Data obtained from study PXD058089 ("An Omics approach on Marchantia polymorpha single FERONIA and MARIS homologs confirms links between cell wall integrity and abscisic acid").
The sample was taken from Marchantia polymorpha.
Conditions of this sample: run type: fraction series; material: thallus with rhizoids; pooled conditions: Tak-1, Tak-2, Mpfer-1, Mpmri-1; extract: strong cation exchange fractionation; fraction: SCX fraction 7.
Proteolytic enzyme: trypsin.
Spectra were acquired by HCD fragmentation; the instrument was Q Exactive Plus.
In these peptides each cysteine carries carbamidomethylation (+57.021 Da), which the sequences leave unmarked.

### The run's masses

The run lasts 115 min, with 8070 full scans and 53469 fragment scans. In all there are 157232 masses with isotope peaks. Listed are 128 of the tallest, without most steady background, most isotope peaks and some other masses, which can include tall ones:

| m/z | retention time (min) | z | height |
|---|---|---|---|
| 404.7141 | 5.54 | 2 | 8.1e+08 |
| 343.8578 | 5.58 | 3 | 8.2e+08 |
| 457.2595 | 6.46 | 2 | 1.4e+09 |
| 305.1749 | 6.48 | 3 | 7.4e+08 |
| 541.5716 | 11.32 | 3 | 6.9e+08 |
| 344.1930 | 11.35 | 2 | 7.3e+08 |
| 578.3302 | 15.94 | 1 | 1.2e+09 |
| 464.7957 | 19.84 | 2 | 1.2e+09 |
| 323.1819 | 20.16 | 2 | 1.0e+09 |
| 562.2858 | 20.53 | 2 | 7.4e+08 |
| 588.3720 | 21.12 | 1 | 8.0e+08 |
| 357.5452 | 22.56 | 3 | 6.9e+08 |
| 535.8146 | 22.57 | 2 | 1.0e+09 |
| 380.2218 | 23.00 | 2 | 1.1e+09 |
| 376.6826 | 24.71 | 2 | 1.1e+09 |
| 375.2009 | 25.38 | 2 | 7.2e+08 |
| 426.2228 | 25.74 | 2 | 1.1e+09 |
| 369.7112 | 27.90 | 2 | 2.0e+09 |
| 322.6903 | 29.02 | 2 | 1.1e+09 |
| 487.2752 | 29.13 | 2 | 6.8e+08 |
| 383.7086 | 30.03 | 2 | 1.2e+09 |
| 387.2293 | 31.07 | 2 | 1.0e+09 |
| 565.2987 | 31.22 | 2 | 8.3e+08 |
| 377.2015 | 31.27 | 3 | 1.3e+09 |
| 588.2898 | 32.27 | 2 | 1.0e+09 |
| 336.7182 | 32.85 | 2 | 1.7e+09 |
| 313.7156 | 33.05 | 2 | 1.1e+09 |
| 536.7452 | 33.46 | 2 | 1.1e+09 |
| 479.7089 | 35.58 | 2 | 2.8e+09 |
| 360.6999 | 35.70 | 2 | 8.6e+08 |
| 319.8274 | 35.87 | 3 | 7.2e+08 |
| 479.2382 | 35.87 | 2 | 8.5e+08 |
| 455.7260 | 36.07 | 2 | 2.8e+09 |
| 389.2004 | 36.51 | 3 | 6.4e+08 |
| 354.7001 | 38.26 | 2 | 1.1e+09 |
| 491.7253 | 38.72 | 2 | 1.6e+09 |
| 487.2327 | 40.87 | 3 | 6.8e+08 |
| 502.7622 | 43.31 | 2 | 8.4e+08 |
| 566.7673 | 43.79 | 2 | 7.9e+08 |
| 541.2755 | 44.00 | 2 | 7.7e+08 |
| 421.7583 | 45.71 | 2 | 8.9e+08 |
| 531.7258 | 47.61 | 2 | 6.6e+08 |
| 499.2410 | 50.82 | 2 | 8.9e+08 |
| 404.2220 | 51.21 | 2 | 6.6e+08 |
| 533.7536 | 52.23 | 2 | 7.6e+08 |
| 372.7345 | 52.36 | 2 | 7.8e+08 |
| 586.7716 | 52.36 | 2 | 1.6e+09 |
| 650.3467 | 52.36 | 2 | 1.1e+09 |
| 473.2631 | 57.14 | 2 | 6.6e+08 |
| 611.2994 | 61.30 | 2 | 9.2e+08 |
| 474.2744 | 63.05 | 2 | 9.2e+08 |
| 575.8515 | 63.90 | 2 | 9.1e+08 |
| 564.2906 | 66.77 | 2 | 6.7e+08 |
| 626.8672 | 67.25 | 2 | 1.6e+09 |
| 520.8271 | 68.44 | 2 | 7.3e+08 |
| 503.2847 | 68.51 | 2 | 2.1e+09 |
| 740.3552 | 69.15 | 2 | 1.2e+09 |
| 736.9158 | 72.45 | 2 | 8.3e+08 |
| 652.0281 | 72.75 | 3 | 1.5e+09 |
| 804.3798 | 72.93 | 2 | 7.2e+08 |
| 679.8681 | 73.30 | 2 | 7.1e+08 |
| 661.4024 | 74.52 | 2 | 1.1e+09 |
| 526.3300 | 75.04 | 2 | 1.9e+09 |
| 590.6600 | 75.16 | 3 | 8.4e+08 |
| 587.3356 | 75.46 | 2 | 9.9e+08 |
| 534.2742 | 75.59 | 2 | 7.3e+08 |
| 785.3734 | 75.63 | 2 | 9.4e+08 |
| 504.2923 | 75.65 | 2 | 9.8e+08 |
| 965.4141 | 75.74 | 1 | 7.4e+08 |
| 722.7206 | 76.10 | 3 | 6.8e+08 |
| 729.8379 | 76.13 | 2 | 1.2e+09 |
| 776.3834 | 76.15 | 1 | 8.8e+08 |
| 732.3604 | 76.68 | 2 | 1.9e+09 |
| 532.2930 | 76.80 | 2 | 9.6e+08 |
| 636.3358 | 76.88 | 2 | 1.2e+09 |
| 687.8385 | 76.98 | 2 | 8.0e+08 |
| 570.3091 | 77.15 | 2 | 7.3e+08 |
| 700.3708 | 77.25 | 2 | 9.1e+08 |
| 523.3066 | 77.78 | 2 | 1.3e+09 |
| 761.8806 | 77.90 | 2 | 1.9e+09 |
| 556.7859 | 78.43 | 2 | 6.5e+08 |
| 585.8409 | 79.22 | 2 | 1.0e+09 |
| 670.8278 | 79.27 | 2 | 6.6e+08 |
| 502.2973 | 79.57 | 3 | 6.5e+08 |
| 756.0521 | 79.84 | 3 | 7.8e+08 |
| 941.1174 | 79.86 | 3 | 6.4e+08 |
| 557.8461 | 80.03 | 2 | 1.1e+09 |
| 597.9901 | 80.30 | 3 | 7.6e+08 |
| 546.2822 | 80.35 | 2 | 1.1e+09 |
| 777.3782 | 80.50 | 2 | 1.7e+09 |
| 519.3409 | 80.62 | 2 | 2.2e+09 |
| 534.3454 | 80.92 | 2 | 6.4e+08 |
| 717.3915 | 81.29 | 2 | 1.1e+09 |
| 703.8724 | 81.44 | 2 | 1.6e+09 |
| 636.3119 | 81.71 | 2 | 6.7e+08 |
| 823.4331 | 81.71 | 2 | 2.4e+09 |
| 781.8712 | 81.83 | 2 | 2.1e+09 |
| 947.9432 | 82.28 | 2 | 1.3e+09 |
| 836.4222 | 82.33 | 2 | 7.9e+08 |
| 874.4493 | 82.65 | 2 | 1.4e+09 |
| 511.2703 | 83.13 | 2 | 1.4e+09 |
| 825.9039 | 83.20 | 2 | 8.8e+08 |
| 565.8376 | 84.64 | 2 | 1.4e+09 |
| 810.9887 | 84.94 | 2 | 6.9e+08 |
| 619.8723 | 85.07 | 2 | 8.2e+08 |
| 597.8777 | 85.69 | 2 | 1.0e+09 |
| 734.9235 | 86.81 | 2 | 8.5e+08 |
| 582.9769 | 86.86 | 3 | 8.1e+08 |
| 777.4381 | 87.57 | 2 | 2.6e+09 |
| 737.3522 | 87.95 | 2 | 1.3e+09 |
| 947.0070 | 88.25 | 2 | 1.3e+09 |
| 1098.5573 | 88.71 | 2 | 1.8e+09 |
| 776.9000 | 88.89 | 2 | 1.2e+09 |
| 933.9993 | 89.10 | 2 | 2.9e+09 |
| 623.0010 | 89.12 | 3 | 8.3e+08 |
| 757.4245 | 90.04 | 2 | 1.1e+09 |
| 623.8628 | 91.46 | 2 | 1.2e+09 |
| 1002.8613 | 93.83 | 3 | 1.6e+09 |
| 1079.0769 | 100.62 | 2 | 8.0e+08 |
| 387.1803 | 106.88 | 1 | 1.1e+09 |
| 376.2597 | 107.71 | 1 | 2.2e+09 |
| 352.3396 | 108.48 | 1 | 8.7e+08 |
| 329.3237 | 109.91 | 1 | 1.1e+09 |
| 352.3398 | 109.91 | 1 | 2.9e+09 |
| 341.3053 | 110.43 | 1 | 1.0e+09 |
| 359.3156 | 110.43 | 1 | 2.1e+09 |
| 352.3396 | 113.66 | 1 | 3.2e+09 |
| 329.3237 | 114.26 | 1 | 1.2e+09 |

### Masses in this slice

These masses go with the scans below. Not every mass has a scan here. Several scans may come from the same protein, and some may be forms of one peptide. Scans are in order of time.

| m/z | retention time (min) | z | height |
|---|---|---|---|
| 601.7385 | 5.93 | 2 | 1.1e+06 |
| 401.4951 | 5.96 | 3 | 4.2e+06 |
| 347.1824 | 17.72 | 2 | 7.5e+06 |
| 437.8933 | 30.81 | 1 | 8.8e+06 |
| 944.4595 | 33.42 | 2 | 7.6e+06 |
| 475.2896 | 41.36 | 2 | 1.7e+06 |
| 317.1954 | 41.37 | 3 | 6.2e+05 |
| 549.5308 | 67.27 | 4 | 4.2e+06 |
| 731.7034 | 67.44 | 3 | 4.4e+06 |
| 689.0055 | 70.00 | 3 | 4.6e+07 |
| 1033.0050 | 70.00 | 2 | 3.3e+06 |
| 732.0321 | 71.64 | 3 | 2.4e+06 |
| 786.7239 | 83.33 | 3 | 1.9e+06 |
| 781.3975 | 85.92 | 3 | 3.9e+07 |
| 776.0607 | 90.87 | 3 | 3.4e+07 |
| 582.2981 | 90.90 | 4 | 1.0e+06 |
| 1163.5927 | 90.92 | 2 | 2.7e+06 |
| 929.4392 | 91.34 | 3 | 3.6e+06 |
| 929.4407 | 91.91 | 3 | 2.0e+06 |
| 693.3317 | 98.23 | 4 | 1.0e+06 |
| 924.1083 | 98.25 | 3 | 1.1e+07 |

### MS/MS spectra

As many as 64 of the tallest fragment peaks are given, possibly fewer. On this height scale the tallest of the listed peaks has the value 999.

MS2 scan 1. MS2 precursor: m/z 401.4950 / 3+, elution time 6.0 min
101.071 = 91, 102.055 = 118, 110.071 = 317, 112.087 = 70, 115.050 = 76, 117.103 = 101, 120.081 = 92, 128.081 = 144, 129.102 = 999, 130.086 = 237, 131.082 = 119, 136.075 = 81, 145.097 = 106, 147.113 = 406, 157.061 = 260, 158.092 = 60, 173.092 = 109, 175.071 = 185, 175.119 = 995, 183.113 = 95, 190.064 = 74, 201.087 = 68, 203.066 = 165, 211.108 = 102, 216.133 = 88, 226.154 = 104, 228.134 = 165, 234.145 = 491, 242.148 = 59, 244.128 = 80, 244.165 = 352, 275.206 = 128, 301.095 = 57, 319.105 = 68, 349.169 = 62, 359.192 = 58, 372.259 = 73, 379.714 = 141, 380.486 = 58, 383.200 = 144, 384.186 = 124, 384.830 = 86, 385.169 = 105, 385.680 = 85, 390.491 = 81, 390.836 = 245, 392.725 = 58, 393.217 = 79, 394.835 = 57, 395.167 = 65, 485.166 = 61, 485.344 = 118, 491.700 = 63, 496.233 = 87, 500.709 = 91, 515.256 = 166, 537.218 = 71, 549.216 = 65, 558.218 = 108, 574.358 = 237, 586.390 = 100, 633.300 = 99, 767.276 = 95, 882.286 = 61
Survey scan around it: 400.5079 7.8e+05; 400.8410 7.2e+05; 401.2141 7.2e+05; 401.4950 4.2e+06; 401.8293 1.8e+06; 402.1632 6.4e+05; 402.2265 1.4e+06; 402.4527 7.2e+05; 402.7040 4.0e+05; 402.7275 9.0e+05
Leading candidate: SDDDHHFDSK (99%)
Peaks accounted for:
mz,ion
110.071,Imm-H
120.081,Imm-F
129.102,y1-H2O+
130.086,y1-NH3+
147.113,y1+
175.071,a2+
203.066,b2+
216.133,y2-H2O+
234.145,y2+
349.169,y3+
385.680,y6++
485.166,b8++
491.700,y8-H2O++
496.233,y4+
500.709,y8++
537.218,int(DHHF)
549.216,y9-H2O++
558.218,y9++
633.300,y5+

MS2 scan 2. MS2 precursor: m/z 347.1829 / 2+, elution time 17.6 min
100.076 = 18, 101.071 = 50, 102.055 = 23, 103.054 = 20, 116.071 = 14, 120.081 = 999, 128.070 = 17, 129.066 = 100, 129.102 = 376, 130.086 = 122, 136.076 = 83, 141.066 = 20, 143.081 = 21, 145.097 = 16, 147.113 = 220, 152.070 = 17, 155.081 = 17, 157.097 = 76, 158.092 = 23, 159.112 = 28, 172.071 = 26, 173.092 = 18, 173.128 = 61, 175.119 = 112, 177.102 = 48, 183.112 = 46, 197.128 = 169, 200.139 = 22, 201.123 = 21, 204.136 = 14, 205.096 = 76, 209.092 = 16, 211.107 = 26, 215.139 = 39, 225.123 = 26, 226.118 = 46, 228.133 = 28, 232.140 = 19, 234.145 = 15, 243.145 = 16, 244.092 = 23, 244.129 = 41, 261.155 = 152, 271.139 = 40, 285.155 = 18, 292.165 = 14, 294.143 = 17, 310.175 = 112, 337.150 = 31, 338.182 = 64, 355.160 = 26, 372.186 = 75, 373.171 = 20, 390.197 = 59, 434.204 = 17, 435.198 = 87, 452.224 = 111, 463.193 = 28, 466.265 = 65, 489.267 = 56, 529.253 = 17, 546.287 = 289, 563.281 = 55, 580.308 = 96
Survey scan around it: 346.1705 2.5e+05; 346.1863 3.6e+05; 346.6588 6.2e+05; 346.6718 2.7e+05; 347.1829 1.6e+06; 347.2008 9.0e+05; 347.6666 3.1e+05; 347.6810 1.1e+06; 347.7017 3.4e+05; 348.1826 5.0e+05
Leading candidate: no reliable match

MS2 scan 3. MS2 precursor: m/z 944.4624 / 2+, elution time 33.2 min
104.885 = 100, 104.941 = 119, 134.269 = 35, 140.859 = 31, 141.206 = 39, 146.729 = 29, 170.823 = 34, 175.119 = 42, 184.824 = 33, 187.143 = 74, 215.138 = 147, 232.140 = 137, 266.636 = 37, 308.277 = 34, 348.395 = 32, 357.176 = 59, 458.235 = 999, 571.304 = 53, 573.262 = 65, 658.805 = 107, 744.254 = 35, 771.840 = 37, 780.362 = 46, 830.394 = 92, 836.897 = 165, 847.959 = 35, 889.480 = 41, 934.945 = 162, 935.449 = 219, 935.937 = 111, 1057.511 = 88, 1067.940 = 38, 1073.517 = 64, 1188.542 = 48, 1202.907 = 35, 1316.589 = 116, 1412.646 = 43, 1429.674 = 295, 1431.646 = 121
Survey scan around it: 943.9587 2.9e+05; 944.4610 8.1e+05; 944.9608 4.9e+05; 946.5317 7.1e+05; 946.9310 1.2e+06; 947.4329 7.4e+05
Leading candidate: TLLQDGADKDEKDPEGR selected as M+1 (99%)
Peaks accounted for:
mz,ion
175.119,y1+
187.143,a2+
215.138,b2+
232.140,y2+
357.176,int(LQD)
458.235,y4+
571.304,b5+
573.262,y5+
658.805,y12++
771.840,y14-NH3++
780.362,y14++
830.394,y7+
836.897,y15++
934.945,parent-H2O++
935.449,parent-NH3++
1057.511,b10+
1073.517,y9+
1188.542,y10+
1316.589,y12+
1412.646,b13-NH3+
1429.674,b13+
1431.646,y13+

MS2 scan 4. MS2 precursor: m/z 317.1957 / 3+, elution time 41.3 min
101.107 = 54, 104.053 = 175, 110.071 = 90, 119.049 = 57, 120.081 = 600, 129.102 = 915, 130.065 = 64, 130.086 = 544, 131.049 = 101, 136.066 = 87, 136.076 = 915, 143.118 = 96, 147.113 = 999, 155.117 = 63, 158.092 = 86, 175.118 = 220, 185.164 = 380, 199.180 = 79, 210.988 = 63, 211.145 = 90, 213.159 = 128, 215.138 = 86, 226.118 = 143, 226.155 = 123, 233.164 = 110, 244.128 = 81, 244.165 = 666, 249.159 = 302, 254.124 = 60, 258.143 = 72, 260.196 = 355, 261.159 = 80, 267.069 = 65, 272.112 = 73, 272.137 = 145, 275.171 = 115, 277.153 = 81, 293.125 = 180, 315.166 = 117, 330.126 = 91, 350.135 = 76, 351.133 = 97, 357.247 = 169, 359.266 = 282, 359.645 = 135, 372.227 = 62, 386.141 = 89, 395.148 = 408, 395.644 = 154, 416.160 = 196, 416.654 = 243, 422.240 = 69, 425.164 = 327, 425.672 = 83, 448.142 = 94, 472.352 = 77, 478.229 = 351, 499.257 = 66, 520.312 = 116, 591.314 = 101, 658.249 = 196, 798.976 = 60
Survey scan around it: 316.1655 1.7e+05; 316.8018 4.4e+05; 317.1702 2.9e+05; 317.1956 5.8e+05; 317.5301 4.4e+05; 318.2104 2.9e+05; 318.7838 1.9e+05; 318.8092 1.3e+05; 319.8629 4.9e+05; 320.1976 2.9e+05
Leading candidate: KN(deam)AYIVIK (98%)
Peaks accounted for:
mz,ion
101.107,a1+
129.102,y1-H2O+
130.086,y1-NH3+
136.076,Imm-Y
147.113,y1+
226.118,b2-H2O+
244.128,b2+
260.196,y2+
315.166,b3+
350.135,int(N(deam)AY)
359.266,y3+
472.352,y4+
478.229,b4+
591.314,b5+

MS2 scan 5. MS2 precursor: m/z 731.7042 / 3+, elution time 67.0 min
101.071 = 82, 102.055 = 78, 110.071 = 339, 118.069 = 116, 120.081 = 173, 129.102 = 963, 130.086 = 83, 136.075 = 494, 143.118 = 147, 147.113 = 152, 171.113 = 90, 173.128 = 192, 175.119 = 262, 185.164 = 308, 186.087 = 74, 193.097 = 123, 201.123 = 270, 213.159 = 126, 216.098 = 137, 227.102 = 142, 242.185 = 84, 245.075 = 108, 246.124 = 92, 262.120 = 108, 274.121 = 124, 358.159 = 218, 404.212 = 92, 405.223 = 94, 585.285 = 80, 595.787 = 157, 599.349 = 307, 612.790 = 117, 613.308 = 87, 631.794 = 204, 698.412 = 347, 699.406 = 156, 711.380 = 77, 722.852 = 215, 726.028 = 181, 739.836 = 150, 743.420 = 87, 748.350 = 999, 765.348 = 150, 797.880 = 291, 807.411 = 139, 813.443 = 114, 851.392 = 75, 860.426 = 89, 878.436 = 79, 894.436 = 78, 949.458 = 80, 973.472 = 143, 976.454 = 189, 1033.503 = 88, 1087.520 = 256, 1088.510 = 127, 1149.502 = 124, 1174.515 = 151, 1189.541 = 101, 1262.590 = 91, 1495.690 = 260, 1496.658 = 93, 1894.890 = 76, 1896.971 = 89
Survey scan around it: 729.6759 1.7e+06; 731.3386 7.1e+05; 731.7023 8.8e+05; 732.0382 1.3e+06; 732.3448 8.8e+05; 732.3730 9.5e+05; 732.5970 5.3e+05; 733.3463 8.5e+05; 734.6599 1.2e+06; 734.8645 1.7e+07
Leading candidate: KLEDIVPSSHNCDVPEVVR (99%)
Peaks accounted for:
mz,ion
102.055,Imm-E
110.071,Imm-H
175.119,y1+
242.185,b2+
358.159,int(LED)
599.349,b5+
612.790,y10++
698.412,b6+
726.028,parent-NH3+++
739.836,b13-NH3++
748.350,b13++
797.880,b14++
813.443,y7+
973.472,y8+
976.454,y17++
1087.520,y9+
1495.690,b13+

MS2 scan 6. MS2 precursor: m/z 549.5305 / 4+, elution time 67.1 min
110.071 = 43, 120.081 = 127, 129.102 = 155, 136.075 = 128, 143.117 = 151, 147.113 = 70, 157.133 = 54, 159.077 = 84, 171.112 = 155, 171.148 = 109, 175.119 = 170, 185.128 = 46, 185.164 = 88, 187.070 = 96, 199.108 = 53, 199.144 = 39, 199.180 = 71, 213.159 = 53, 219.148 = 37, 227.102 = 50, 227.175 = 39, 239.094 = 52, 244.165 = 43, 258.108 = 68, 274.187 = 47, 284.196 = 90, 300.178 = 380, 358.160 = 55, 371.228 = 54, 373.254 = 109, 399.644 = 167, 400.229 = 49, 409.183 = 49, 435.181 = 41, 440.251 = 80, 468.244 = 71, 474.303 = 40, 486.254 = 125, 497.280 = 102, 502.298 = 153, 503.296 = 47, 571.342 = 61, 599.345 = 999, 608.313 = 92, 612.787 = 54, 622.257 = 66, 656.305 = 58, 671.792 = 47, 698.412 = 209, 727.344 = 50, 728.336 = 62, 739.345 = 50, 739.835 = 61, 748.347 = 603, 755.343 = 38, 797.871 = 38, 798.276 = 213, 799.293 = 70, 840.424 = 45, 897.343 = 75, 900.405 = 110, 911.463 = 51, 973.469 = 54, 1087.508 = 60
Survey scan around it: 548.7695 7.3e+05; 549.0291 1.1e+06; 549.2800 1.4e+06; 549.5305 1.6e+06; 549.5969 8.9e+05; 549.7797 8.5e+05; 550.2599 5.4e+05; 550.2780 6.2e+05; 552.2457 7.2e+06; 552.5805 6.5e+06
Leading candidate: KLEDIVPSSHNCDVPEVVR selected as M+2 (99%)
Peaks accounted for:
mz,ion
110.071,Imm-H
171.148,int(VV-CO)
175.119,y1+
185.164,int(IV-CO)
199.108,int(PE-CO)
199.144,int(VV)
213.159,int(IV)
227.102,int(PE)
274.187,y2+
300.178,b5++
358.160,int(LED)
371.228,b3+
373.254,y3+
409.183,int(PSSH)
468.244,b4-H2O+
486.254,b4+
502.298,y4+
571.342,a5+
599.345,b5+
612.787,y10++
656.305,y11++
698.412,b6+
739.345,b13-H2O++
739.835,b13-NH3++
748.347,b13++
797.871,b14++
973.469,y8+
1087.508,y9+

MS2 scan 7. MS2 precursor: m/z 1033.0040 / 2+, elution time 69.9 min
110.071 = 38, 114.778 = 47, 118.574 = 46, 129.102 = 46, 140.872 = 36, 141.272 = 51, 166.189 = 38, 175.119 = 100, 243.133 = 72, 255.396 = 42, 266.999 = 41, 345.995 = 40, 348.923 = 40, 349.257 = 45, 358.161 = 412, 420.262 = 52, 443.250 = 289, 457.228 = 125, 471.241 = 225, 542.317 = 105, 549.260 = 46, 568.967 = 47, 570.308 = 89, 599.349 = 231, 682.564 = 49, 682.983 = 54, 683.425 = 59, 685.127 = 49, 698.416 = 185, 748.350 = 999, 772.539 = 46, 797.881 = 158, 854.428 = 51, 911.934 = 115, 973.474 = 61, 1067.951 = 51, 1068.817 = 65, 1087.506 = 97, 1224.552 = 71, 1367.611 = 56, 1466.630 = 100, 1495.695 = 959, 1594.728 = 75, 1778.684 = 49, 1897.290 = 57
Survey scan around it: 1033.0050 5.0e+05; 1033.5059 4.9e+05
Relative to scan 5, this peptide measures about 128.10 Da lighter. Recurring here: scan 5's y1+, y8+ and y9+. Shifted by that mass: scan 5's b5+ to 471.241 (b4+ here), b6+ to 570.308 (b5+ here), b13+ to 1367.611 (b12+ here).
Leading candidate: LEDIVPSSHNCDVPEVVR (99%)
Peaks accounted for:
mz,ion
110.071,Imm-H
175.119,y1+
243.133,b2+
358.161,b3+
443.250,a4+
457.228,int(EDIV)
471.241,b4+
542.317,a5+
570.308,b5+
599.349,y5+
698.416,y6+
748.350,y13++
797.881,y14++
854.428,y15++
911.934,y16++
973.474,y8+
1087.506,y9+
1367.611,b12+
1466.630,b13+
1495.695,y13+

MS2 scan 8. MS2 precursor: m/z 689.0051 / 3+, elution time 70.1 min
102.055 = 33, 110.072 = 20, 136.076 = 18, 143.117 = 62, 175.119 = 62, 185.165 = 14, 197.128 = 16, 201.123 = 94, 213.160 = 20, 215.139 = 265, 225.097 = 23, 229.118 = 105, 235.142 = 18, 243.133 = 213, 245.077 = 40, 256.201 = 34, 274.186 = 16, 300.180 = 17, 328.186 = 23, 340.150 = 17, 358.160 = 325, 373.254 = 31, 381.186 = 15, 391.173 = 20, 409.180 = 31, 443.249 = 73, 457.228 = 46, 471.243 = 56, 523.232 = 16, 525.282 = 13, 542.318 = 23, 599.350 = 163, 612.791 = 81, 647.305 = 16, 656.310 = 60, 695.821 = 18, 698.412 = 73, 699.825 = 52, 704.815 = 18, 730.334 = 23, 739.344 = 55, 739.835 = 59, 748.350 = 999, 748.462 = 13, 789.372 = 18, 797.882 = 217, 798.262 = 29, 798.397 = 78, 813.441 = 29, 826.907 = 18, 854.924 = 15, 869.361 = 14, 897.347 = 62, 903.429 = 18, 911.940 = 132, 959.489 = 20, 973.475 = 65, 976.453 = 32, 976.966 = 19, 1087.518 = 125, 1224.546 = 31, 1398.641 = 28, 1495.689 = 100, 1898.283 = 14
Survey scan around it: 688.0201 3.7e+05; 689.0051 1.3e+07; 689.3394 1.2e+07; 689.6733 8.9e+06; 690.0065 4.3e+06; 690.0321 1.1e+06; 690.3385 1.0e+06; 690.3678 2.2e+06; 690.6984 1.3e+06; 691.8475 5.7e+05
Same neutral mass as scan 7, in a different charge state and at about the same time. Recurring here: scan 7's y5+, y6+, y8+, y9+, y13+, y13++, y14++ and y16++.
Leading candidate: LEDIVPSSHNCDVPEVVR (99%)
Peaks accounted for:
mz,ion
102.055,Imm-E
110.072,Imm-H
175.119,y1+
185.165,int(IV-CO)
197.128,int(VP)
201.123,int(DI-CO)
213.160,int(IV)
215.139,a2+
225.097,int(SH)
229.118,int(DI)
243.133,b2+
245.077,int(ED)
274.186,y2+
300.180,y5++
328.186,int(DIV)
340.150,b3-H2O+
358.160,b3+
373.254,y3+
409.180,int(PSSH)
443.249,a4+
457.228,int(EDIV)
471.243,b4+
599.350,y5+
612.791,y10++
647.305,y11-H2O++
656.310,y11++
698.412,y6+
699.825,y12++
739.344,y13-H2O++
739.835,y13-NH3++
748.350,y13++
789.372,y14-NH3++
797.882,y14++
813.441,y7+
903.429,y16-NH3++
911.940,y16++
973.475,y8+
976.453,y17++
1087.518,y9+
1398.641,y12+
1495.689,y13+

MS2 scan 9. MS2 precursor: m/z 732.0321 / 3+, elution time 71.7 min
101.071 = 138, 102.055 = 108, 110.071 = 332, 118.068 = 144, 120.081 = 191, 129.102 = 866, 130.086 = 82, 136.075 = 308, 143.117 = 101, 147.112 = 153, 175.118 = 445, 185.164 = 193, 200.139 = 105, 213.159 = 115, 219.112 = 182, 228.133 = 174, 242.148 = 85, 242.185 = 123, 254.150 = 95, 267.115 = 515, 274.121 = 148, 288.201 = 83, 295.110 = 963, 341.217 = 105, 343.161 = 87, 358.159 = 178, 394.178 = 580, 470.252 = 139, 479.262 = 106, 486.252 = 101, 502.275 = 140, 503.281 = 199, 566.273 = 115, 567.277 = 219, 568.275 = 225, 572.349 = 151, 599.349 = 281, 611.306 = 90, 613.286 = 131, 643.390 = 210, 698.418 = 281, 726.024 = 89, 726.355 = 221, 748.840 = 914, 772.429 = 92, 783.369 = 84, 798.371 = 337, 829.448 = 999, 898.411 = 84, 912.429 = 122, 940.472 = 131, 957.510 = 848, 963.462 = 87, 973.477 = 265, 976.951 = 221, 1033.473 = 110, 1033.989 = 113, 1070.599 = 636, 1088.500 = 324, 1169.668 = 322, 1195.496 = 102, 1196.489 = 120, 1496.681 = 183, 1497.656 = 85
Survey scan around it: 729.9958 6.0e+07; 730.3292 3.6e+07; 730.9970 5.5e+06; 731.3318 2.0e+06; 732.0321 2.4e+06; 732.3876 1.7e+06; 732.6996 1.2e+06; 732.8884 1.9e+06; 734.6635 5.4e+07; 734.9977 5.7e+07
Compared with scan 5, the neutral mass is about 0.98 Da heavier. The peaks in common include scan 5's b2+, b5+, b6+, y1+ and y8+. Shifted by that mass, divided by the ion's charge: that scan's b13+ to 1496.681, b13++ to 748.840, b14++ to 798.371, y9+ to 1088.500, y10++ to 613.286.
Leading candidate: KLEDIVPSSHN(deam)CDVPEVVR (99%)
Peaks accounted for:
mz,ion
102.055,Imm-E
110.071,Imm-H
175.118,y1+
242.185,b2+
358.159,int(LED)
486.252,b4+
599.349,b5+
611.306,b11++
613.286,y10++
698.418,b6+
726.024,parent-H2O+++
726.355,parent-NH3+++
748.840,b13++
798.371,b14++
912.429,y16++
973.477,y8+
976.951,y17++
1088.500,y9+
1496.681,b13+

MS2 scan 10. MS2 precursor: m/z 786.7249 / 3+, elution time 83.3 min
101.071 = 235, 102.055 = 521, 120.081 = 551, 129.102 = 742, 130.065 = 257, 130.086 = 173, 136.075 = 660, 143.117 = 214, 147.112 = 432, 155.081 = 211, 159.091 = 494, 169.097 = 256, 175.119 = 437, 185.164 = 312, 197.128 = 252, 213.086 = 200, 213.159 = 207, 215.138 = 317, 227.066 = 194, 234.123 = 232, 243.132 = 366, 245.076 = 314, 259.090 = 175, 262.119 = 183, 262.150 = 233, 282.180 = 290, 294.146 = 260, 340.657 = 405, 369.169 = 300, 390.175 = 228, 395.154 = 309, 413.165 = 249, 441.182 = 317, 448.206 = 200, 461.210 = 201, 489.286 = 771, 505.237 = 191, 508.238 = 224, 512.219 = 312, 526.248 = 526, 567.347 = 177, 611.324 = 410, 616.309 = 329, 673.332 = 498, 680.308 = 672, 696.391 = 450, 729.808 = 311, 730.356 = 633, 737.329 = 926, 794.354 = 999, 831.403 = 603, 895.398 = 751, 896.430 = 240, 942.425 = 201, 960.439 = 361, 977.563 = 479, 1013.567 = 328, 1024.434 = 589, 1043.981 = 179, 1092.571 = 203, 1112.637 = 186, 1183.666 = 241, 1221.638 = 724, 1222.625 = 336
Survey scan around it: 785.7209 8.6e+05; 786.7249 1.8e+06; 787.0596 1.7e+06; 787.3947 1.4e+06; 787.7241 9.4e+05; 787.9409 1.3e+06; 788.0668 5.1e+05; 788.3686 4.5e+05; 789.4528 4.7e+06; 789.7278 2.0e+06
Leading candidate: EDPALKPVLEEIETGGPAAM(ox)M(ox)K (99%)
Peaks accounted for:
mz,ion
102.055,a1+
129.102,y1-H2O+
130.086,y1-NH3+
147.112,y1+
155.081,int(GP)
169.097,int(PA)
185.164,int(VL-CO)
197.128,int(PV)
213.086,int(DP)
213.159,int(VL)
215.138,int(LE-CO)
227.066,b2-H2O+
243.132,int(LE)
245.076,b2+
259.090,int(EE)
282.180,int(PAL)
294.146,y2+
340.657,y6++
369.169,y7++
395.154,b4-H2O+
413.165,b4+
441.182,y3+
448.206,y9++
508.238,b5-H2O+
512.219,y4+
526.248,b5+
611.324,b11++
616.309,y6-CH4SO+
673.332,y7-CH4SO+
680.308,y6+
730.356,y8-CH4SO+
737.329,y7+
794.354,y8+
831.403,y9-CH4SO+
895.398,y9+
960.439,y10-CH4SO+
1024.434,y10+
1221.638,b11+

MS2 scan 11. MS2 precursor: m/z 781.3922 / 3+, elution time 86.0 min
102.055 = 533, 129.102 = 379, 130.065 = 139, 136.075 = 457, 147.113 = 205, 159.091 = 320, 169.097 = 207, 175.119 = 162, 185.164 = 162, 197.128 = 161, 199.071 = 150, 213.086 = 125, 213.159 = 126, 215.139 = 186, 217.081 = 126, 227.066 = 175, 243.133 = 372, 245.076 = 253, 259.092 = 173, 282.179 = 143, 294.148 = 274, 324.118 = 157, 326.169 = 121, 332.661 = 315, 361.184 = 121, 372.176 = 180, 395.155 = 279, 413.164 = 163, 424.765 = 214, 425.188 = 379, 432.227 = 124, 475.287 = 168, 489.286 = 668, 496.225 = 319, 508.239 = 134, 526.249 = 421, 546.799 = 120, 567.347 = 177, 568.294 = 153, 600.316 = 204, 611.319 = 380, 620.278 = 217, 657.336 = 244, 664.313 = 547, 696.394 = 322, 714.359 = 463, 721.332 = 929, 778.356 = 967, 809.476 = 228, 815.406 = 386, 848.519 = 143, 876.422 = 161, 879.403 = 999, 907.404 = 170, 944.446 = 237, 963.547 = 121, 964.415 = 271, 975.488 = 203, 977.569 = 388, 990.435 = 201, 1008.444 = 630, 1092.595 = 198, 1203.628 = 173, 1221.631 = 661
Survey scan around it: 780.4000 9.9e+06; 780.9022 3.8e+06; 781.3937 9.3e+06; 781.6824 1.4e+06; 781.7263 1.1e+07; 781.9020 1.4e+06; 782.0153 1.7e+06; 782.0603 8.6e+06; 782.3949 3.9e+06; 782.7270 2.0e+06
Against scan 10, this peptide measures about 16.00 Da lighter. The peaks in common include scan 10's b2+, b4+, b5+, b11+, b11++, y1+ and y2+. Moved by the same mass, divided by the ion's charge: that scan's y3+ to 425.188, y4+ to 496.225, y6+ to 664.313, y6++ to 332.661, y7+ to 721.332.
Leading candidate: EDPALKPVLEEIETGGPAAMM(ox)K (95%)
Peaks accounted for:
mz,ion
102.055,a1+
129.102,y1-H2O+
147.113,y1+
169.097,int(PA)
185.164,int(VL-CO)
197.128,int(PV)
213.086,int(DP)
213.159,int(VL)
215.139,int(LE-CO)
217.081,a2+
227.066,b2-H2O+
243.133,int(LE)
245.076,b2+
259.092,int(EE)
282.179,int(PAL)
294.148,y2+
324.118,b3-H2O+
332.661,y6++
372.176,int(LEE)
395.155,b4-H2O+
413.164,b4+
425.188,y3+
432.227,y4-CH4SO+
496.225,y4+
508.239,b5-H2O+
526.249,b5+
546.799,b10++
568.294,int(PVLEE)
600.316,y6-CH4SO+
611.319,b11++
657.336,y7-CH4SO+
664.313,y6+
714.359,y8-CH4SO+
721.332,y7+
778.356,y8+
815.406,y9-CH4SO+
879.403,y9+
944.446,y10-CH4SO+
963.547,b9+
990.435,y10-H2O+
1008.444,y10+
1092.595,b10+
1203.628,b11-H2O+
1221.631,b11+

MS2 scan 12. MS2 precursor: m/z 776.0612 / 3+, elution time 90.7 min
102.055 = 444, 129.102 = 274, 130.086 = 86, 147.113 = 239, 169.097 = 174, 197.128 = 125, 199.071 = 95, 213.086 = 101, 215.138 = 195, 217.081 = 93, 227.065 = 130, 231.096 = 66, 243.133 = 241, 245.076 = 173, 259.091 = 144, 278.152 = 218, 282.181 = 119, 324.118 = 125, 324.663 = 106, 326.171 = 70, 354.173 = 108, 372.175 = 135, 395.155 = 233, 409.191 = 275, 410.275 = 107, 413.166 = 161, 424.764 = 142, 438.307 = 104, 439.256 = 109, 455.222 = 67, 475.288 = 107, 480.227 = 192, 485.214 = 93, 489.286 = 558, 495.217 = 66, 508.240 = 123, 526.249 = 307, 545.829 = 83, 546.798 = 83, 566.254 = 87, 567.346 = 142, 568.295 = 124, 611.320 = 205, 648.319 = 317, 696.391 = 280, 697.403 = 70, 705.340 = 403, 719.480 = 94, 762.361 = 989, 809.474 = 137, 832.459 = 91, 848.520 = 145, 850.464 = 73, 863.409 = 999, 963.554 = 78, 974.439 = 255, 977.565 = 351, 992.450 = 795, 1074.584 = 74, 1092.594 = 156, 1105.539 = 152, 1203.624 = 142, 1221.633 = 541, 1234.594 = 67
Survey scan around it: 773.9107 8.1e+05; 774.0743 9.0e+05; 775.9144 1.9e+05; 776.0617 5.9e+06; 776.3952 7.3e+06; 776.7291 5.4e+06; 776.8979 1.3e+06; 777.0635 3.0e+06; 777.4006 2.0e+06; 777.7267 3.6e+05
Relative to scan 11, this peptide measures about 15.99 Da lighter. Shared peaks include that scan's b4+, b5+, b9+, b10+, b10++, b11+, b11++ and y1+. Moved by the same mass, divided by the ion's charge: that scan's y2+ to 278.152, y3+ to 409.191, y4+ to 480.227, y6+ to 648.319, y6++ to 324.663.
Leading candidate: EDPALKPVLEEIETGGPAAMMK (99%)
Peaks accounted for:
mz,ion
102.055,a1+
129.102,y1-H2O+
130.086,y1-NH3+
147.113,y1+
169.097,int(PA)
197.128,int(PV)
213.086,int(DP)
215.138,int(LE-CO)
217.081,a2+
227.065,b2-H2O+
231.096,int(ET)
243.133,int(LE)
245.076,b2+
259.091,int(EE)
278.152,y2+
282.181,int(PAL)
324.118,b3-H2O+
324.663,y6++
372.175,int(LEE)
395.155,b4-H2O+
409.191,y3+
410.275,int(PALK)
413.166,b4+
438.307,int(LKPV)
439.256,int(PVLE)
480.227,y4+
508.240,b5-H2O+
526.249,b5+
546.798,b10++
568.295,int(PVLEE)
611.320,b11++
648.319,y6+
705.340,y7+
762.361,y8+
832.459,b8-H2O+
850.464,b8+
863.409,y9+
963.554,b9+
974.439,y10-H2O+
992.450,y10+
1074.584,b10-H2O+
1092.594,b10+
1105.539,y11+
1203.624,b11-H2O+
1221.633,b11+

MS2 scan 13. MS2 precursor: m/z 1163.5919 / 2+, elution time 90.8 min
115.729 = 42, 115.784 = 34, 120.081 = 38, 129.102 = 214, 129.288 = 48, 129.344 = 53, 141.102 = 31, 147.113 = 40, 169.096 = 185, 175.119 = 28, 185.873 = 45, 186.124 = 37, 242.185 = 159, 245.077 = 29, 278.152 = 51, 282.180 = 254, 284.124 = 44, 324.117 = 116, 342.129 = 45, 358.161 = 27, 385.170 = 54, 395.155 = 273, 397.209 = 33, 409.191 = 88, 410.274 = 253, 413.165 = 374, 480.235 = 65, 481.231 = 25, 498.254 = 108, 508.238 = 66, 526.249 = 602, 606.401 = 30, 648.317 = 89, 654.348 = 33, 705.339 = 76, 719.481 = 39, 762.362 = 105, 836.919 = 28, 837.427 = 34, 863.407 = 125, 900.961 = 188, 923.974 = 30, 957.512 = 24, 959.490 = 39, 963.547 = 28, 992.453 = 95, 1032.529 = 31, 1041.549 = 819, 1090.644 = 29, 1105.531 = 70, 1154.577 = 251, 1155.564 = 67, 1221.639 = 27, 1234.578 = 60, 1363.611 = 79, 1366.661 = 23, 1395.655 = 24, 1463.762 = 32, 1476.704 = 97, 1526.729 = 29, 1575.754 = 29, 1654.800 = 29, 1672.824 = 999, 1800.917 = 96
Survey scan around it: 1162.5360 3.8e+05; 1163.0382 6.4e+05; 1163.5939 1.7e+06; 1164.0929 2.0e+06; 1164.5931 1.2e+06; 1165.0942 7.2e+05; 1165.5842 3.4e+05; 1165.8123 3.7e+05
Same neutral mass as scan 12, in a different charge state and at about the same time. Shared peaks include that scan's y3+, y4+, y6+, y7+, y8+, y9+, y10+ and y11+.
Leading candidate: EDPALKPVLEEIETGGPAAMMK (99%)
Peaks accounted for:
mz,ion
129.102,y1-H2O+
141.102,int(PA-CO)
147.113,y1+
169.096,int(PA)
242.185,int(LK)
245.077,b2+
278.152,y2+
282.180,int(PAL)
284.124,int(DPA)
324.117,b3-H2O+
342.129,b3+
385.170,a4+
395.155,b4-H2O+
397.209,int(DPAL)
409.191,y3+
410.274,int(PALK)
413.165,b4+
480.235,y4+
498.254,a5+
508.238,b5-H2O+
526.249,b5+
648.317,y6+
654.348,b6+
705.339,y7+
762.362,y8+
836.919,y16++
837.427,y16++ 13C
863.407,y9+
900.961,y17++
923.974,b18++
957.512,y18++
959.490,b19++
963.547,b9+
992.453,y10+
1041.549,y20++
1105.531,y11+
1154.577,parent-H2O++
1221.639,b11+
1234.578,y12+
1363.611,y13+
1463.762,b13+
1476.704,y14+
1575.754,y15+
1654.800,y16-H2O+
1672.824,y16+
1800.917,y17+

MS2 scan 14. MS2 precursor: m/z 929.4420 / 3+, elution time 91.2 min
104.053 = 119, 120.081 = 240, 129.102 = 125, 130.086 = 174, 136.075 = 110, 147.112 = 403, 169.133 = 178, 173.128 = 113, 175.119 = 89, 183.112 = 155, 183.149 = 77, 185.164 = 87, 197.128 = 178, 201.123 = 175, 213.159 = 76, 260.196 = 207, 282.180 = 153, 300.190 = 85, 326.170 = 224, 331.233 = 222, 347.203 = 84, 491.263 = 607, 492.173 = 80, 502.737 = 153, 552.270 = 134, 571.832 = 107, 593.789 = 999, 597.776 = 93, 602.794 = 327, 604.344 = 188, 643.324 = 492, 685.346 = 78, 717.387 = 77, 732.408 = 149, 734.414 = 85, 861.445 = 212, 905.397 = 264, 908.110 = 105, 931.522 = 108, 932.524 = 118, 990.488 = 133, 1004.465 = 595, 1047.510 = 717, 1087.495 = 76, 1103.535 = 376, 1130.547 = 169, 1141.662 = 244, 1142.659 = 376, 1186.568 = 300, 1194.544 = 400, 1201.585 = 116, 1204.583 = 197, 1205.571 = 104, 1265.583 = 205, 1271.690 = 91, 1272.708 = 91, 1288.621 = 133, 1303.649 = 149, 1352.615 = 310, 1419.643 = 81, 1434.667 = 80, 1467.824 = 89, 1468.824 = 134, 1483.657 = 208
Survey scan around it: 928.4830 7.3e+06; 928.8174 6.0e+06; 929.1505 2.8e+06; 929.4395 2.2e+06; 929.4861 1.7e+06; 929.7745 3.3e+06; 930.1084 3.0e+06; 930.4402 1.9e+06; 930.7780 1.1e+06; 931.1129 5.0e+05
Leading candidate: DGFGDGKDLVVTVMSAM(ox)GEEQICALK (99%)
Peaks accounted for:
mz,ion
104.053,Imm-M
120.081,Imm-F
129.102,y1-H2O+
130.086,y1-NH3+
147.112,y1+
173.128,int(VT-CO)
183.112,int(VT-H2O)
185.164,int(LV-CO)
201.123,int(VT)
213.159,int(LV)
260.196,y2+
282.180,int(VVT-H2O)
300.190,int(VVT)
331.233,y3+
491.263,y4+
492.173,b5+
502.737,b10++
552.270,b11++
593.789,b12-H2O++
597.776,y10++
602.794,b12++
604.344,y5+
643.324,b13-H2O++
732.408,y6+
861.445,y7+
905.397,b9+
908.110,parent-CH4SO+++
990.488,y8+
1004.465,b10+
1047.510,y9+
1103.535,b11+
1130.547,y10-CH4SO+
1186.568,b12-H2O+
1194.544,y10+
1201.585,y11-CH4SO+
1204.583,b12+
1265.583,y11+
1288.621,y12-CH4SO+
1303.649,b13+
1352.615,y12+
1483.657,y13+

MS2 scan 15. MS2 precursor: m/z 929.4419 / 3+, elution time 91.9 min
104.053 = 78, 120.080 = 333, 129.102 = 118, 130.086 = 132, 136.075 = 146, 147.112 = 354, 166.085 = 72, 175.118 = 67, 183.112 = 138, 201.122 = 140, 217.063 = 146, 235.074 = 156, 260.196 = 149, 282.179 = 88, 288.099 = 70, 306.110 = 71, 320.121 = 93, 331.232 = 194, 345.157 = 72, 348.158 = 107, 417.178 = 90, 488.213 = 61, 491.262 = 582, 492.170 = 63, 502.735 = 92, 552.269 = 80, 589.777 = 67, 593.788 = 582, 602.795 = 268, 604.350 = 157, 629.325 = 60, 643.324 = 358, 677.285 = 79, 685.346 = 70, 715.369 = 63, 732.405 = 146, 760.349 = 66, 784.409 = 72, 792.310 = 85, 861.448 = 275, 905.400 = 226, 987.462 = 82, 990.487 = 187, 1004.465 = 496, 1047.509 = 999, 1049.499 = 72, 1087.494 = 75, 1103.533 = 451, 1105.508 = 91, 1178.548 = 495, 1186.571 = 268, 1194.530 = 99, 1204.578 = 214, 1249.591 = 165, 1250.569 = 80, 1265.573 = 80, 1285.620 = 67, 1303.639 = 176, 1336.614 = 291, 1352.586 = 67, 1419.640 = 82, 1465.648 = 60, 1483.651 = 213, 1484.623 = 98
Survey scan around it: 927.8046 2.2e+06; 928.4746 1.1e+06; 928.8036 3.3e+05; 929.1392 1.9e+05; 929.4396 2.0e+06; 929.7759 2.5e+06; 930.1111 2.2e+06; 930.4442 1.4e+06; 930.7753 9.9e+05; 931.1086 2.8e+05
Same precursor as scan 14. A modification may sit on another residue here, which would move the fragments between the two sites. Shared peaks include scan 14's y3+, y4+, y5+, y6+, y7+, y8+, y9+ and y13+.
Leading candidate: DGFGDGKDLVVTVM(ox)SAMGEEQICALK (99%)
Peaks accounted for:
mz,ion
104.053,Imm-M
120.080,Imm-F
129.102,y1-H2O+
130.086,y1-NH3+
147.112,y1+
183.112,int(VT-H2O)
201.122,int(VT)
217.063,int(M(ox)S-H2O)
235.074,int(M(ox)S)
260.196,y2+
288.099,int(M(ox)SA-H2O)
306.110,int(M(ox)SA)
320.121,b3+
331.232,y3+
345.157,int(ICA)
348.158,int(TVM(ox))
491.262,y4+
492.170,b5+
502.735,b10++
552.269,b11++
589.777,y10++
593.788,b12-H2O++
602.795,b12++
604.350,y5+
643.324,b13-H2O++
677.285,b7+
732.405,y6+
760.349,b15-H2O++
792.310,b8+
861.448,y7+
905.400,b9+
990.487,y8+
1004.465,b10+
1047.509,y9+
1103.533,b11+
1178.548,y10+
1186.571,b12-H2O+
1204.578,b12+
1249.591,y11+
1303.639,b13+
1336.614,y12+
1465.648,y13-H2O+
1483.651,y13+

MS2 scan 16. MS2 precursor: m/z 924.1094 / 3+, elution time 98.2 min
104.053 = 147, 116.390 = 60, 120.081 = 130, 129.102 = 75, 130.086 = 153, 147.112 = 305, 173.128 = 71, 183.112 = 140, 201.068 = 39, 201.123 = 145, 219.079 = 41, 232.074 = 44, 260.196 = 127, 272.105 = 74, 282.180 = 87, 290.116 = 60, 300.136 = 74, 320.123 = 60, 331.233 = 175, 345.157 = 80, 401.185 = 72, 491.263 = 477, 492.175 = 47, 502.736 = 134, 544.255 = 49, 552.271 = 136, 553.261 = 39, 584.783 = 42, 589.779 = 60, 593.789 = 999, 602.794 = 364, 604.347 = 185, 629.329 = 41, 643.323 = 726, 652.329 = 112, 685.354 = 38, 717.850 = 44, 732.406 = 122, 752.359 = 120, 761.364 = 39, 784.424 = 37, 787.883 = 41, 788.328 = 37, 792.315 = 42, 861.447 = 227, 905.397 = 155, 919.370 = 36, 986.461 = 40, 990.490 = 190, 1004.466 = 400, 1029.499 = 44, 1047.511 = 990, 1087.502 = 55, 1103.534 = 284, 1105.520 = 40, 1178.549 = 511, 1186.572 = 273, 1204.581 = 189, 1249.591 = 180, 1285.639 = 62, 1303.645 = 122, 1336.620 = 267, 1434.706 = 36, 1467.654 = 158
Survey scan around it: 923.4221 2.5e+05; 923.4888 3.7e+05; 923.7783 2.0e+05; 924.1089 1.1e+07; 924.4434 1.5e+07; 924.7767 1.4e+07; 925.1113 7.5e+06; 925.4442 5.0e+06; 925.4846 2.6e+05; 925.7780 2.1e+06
Relative to scan 15, the neutral mass is about 16.00 Da lighter. The peaks in common include that scan's y6+, y7+, y8+, y9+, y10+, y10++, y11+ and y12+. Moved by the same mass: scan 15's y13+ to 1467.654.
Leading candidate: DGFGDGKDLVVTVMSAMGEEQICALK (99%)
Peaks accounted for:
mz,ion
104.053,Imm-M
120.081,Imm-F
129.102,y1-H2O+
130.086,y1-NH3+
147.112,y1+
173.128,int(VT-CO)
183.112,int(VT-H2O)
201.068,int(MS-H2O)
201.123,int(VT)
219.079,int(MS)
232.074,int(CA)
260.196,y2+
272.105,int(MSA-H2O)
290.116,int(MSA)
320.123,b3+
331.233,y3+
345.157,int(ICA)
491.263,y4+
492.175,b5+
502.736,b10++
552.271,b11++
589.779,y10++
593.789,b12-H2O++
602.794,b12++
604.347,y5+
643.323,b13-H2O++
652.329,b13++
717.850,b14++
732.406,y6+
752.359,b15-H2O++
761.364,b15++
787.883,b16-H2O++
792.315,b8+
861.447,y7+
905.397,b9+
986.461,b10-H2O+
990.490,y8+
1004.466,b10+
1029.499,y9-H2O+
1047.511,y9+
1103.534,b11+
1178.549,y10+
1186.572,b12-H2O+
1204.581,b12+
1249.591,y11+
1285.639,b13-H2O+
1303.645,b13+
1336.620,y12+
1467.654,y13+

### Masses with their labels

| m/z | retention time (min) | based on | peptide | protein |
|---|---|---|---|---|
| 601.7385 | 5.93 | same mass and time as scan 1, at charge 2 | SDDDHHFDSK | Translation initiation factor 5A C-terminal domain-containing protein (A0A176VUV1) |
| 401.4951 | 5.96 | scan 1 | SDDDHHFDSK | Translation initiation factor 5A C-terminal domain-containing protein (A0A176VUV1) |
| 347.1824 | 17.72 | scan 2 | unknown | - |
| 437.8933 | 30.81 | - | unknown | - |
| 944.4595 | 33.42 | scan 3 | TLLQDGADKDEKDPEGR selected as M+1 | Uncharacterized protein (A0A176VXI4) |
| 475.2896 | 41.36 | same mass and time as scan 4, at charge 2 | KN(deam)AYIVIK | Translation initiation factor 5A C-terminal domain-containing protein (A0A176VUV1) |
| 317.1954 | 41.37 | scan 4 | KN(deam)AYIVIK | Translation initiation factor 5A C-terminal domain-containing protein (A0A176VUV1) |
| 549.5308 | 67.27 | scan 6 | KLEDIVPSSHNCDVPEVVR selected as M+2 | Translation initiation factor 5A C-terminal domain-containing protein (A0A176VUV1) |
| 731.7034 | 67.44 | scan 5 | KLEDIVPSSHNCDVPEVVR | Translation initiation factor 5A C-terminal domain-containing protein (A0A176VUV1) |
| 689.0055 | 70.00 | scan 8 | LEDIVPSSHNCDVPEVVR | Translation initiation factor 5A C-terminal domain-containing protein (A0A176VUV1) |
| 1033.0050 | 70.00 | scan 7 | LEDIVPSSHNCDVPEVVR | Translation initiation factor 5A C-terminal domain-containing protein (A0A176VUV1) |
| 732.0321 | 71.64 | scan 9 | KLEDIVPSSHN(deam)CDVPEVVR | Translation initiation factor 5A C-terminal domain-containing protein (A0A176VUV1) |
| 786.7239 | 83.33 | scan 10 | EDPALKPVLEEIETGGPAAM(ox)M(ox)K | Uncharacterized protein (A0A176VXI4) |
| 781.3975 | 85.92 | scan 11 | EDPALKPVLEEIETGGPAAMM(ox)K | Uncharacterized protein (A0A176VXI4) |
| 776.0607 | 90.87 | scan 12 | EDPALKPVLEEIETGGPAAMMK | Uncharacterized protein (A0A176VXI4) |
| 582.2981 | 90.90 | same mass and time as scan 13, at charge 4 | EDPALKPVLEEIETGGPAAMMK | Uncharacterized protein (A0A176VXI4) |
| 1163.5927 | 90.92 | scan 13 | EDPALKPVLEEIETGGPAAMMK | Uncharacterized protein (A0A176VXI4) |
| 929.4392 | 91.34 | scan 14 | DGFGDGKDLVVTVMSAM(ox)GEEQICALK | Translation initiation factor 5A C-terminal domain-containing protein (A0A176VUV1) |
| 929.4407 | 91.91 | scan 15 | DGFGDGKDLVVTVM(ox)SAMGEEQICALK | Translation initiation factor 5A C-terminal domain-containing protein (A0A176VUV1) |
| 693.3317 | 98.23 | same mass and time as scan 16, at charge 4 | DGFGDGKDLVVTVMSAMGEEQICALK | Translation initiation factor 5A C-terminal domain-containing protein (A0A176VUV1) |
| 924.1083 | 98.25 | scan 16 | DGFGDGKDLVVTVMSAMGEEQICALK | Translation initiation factor 5A C-terminal domain-containing protein (A0A176VUV1) |

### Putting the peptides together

- Scans 1, 4, 5, 6, 7, 8, 9, 14, 15 and 16: 5 peptides of Translation initiation factor 5A C-terminal domain-containing protein (AXG93_2402s1310, A0A176VUV1). These scans cover residues 174-183, 201-208, 242-260 and 301-326 of its 332 residues.
- Scans 3, 10, 11, 12 and 13: 2 peptides of Uncharacterized protein (AXG93_2767s1050, A0A176VXI4). These scans cover residues 157-178 and 240-256 of its 346 residues.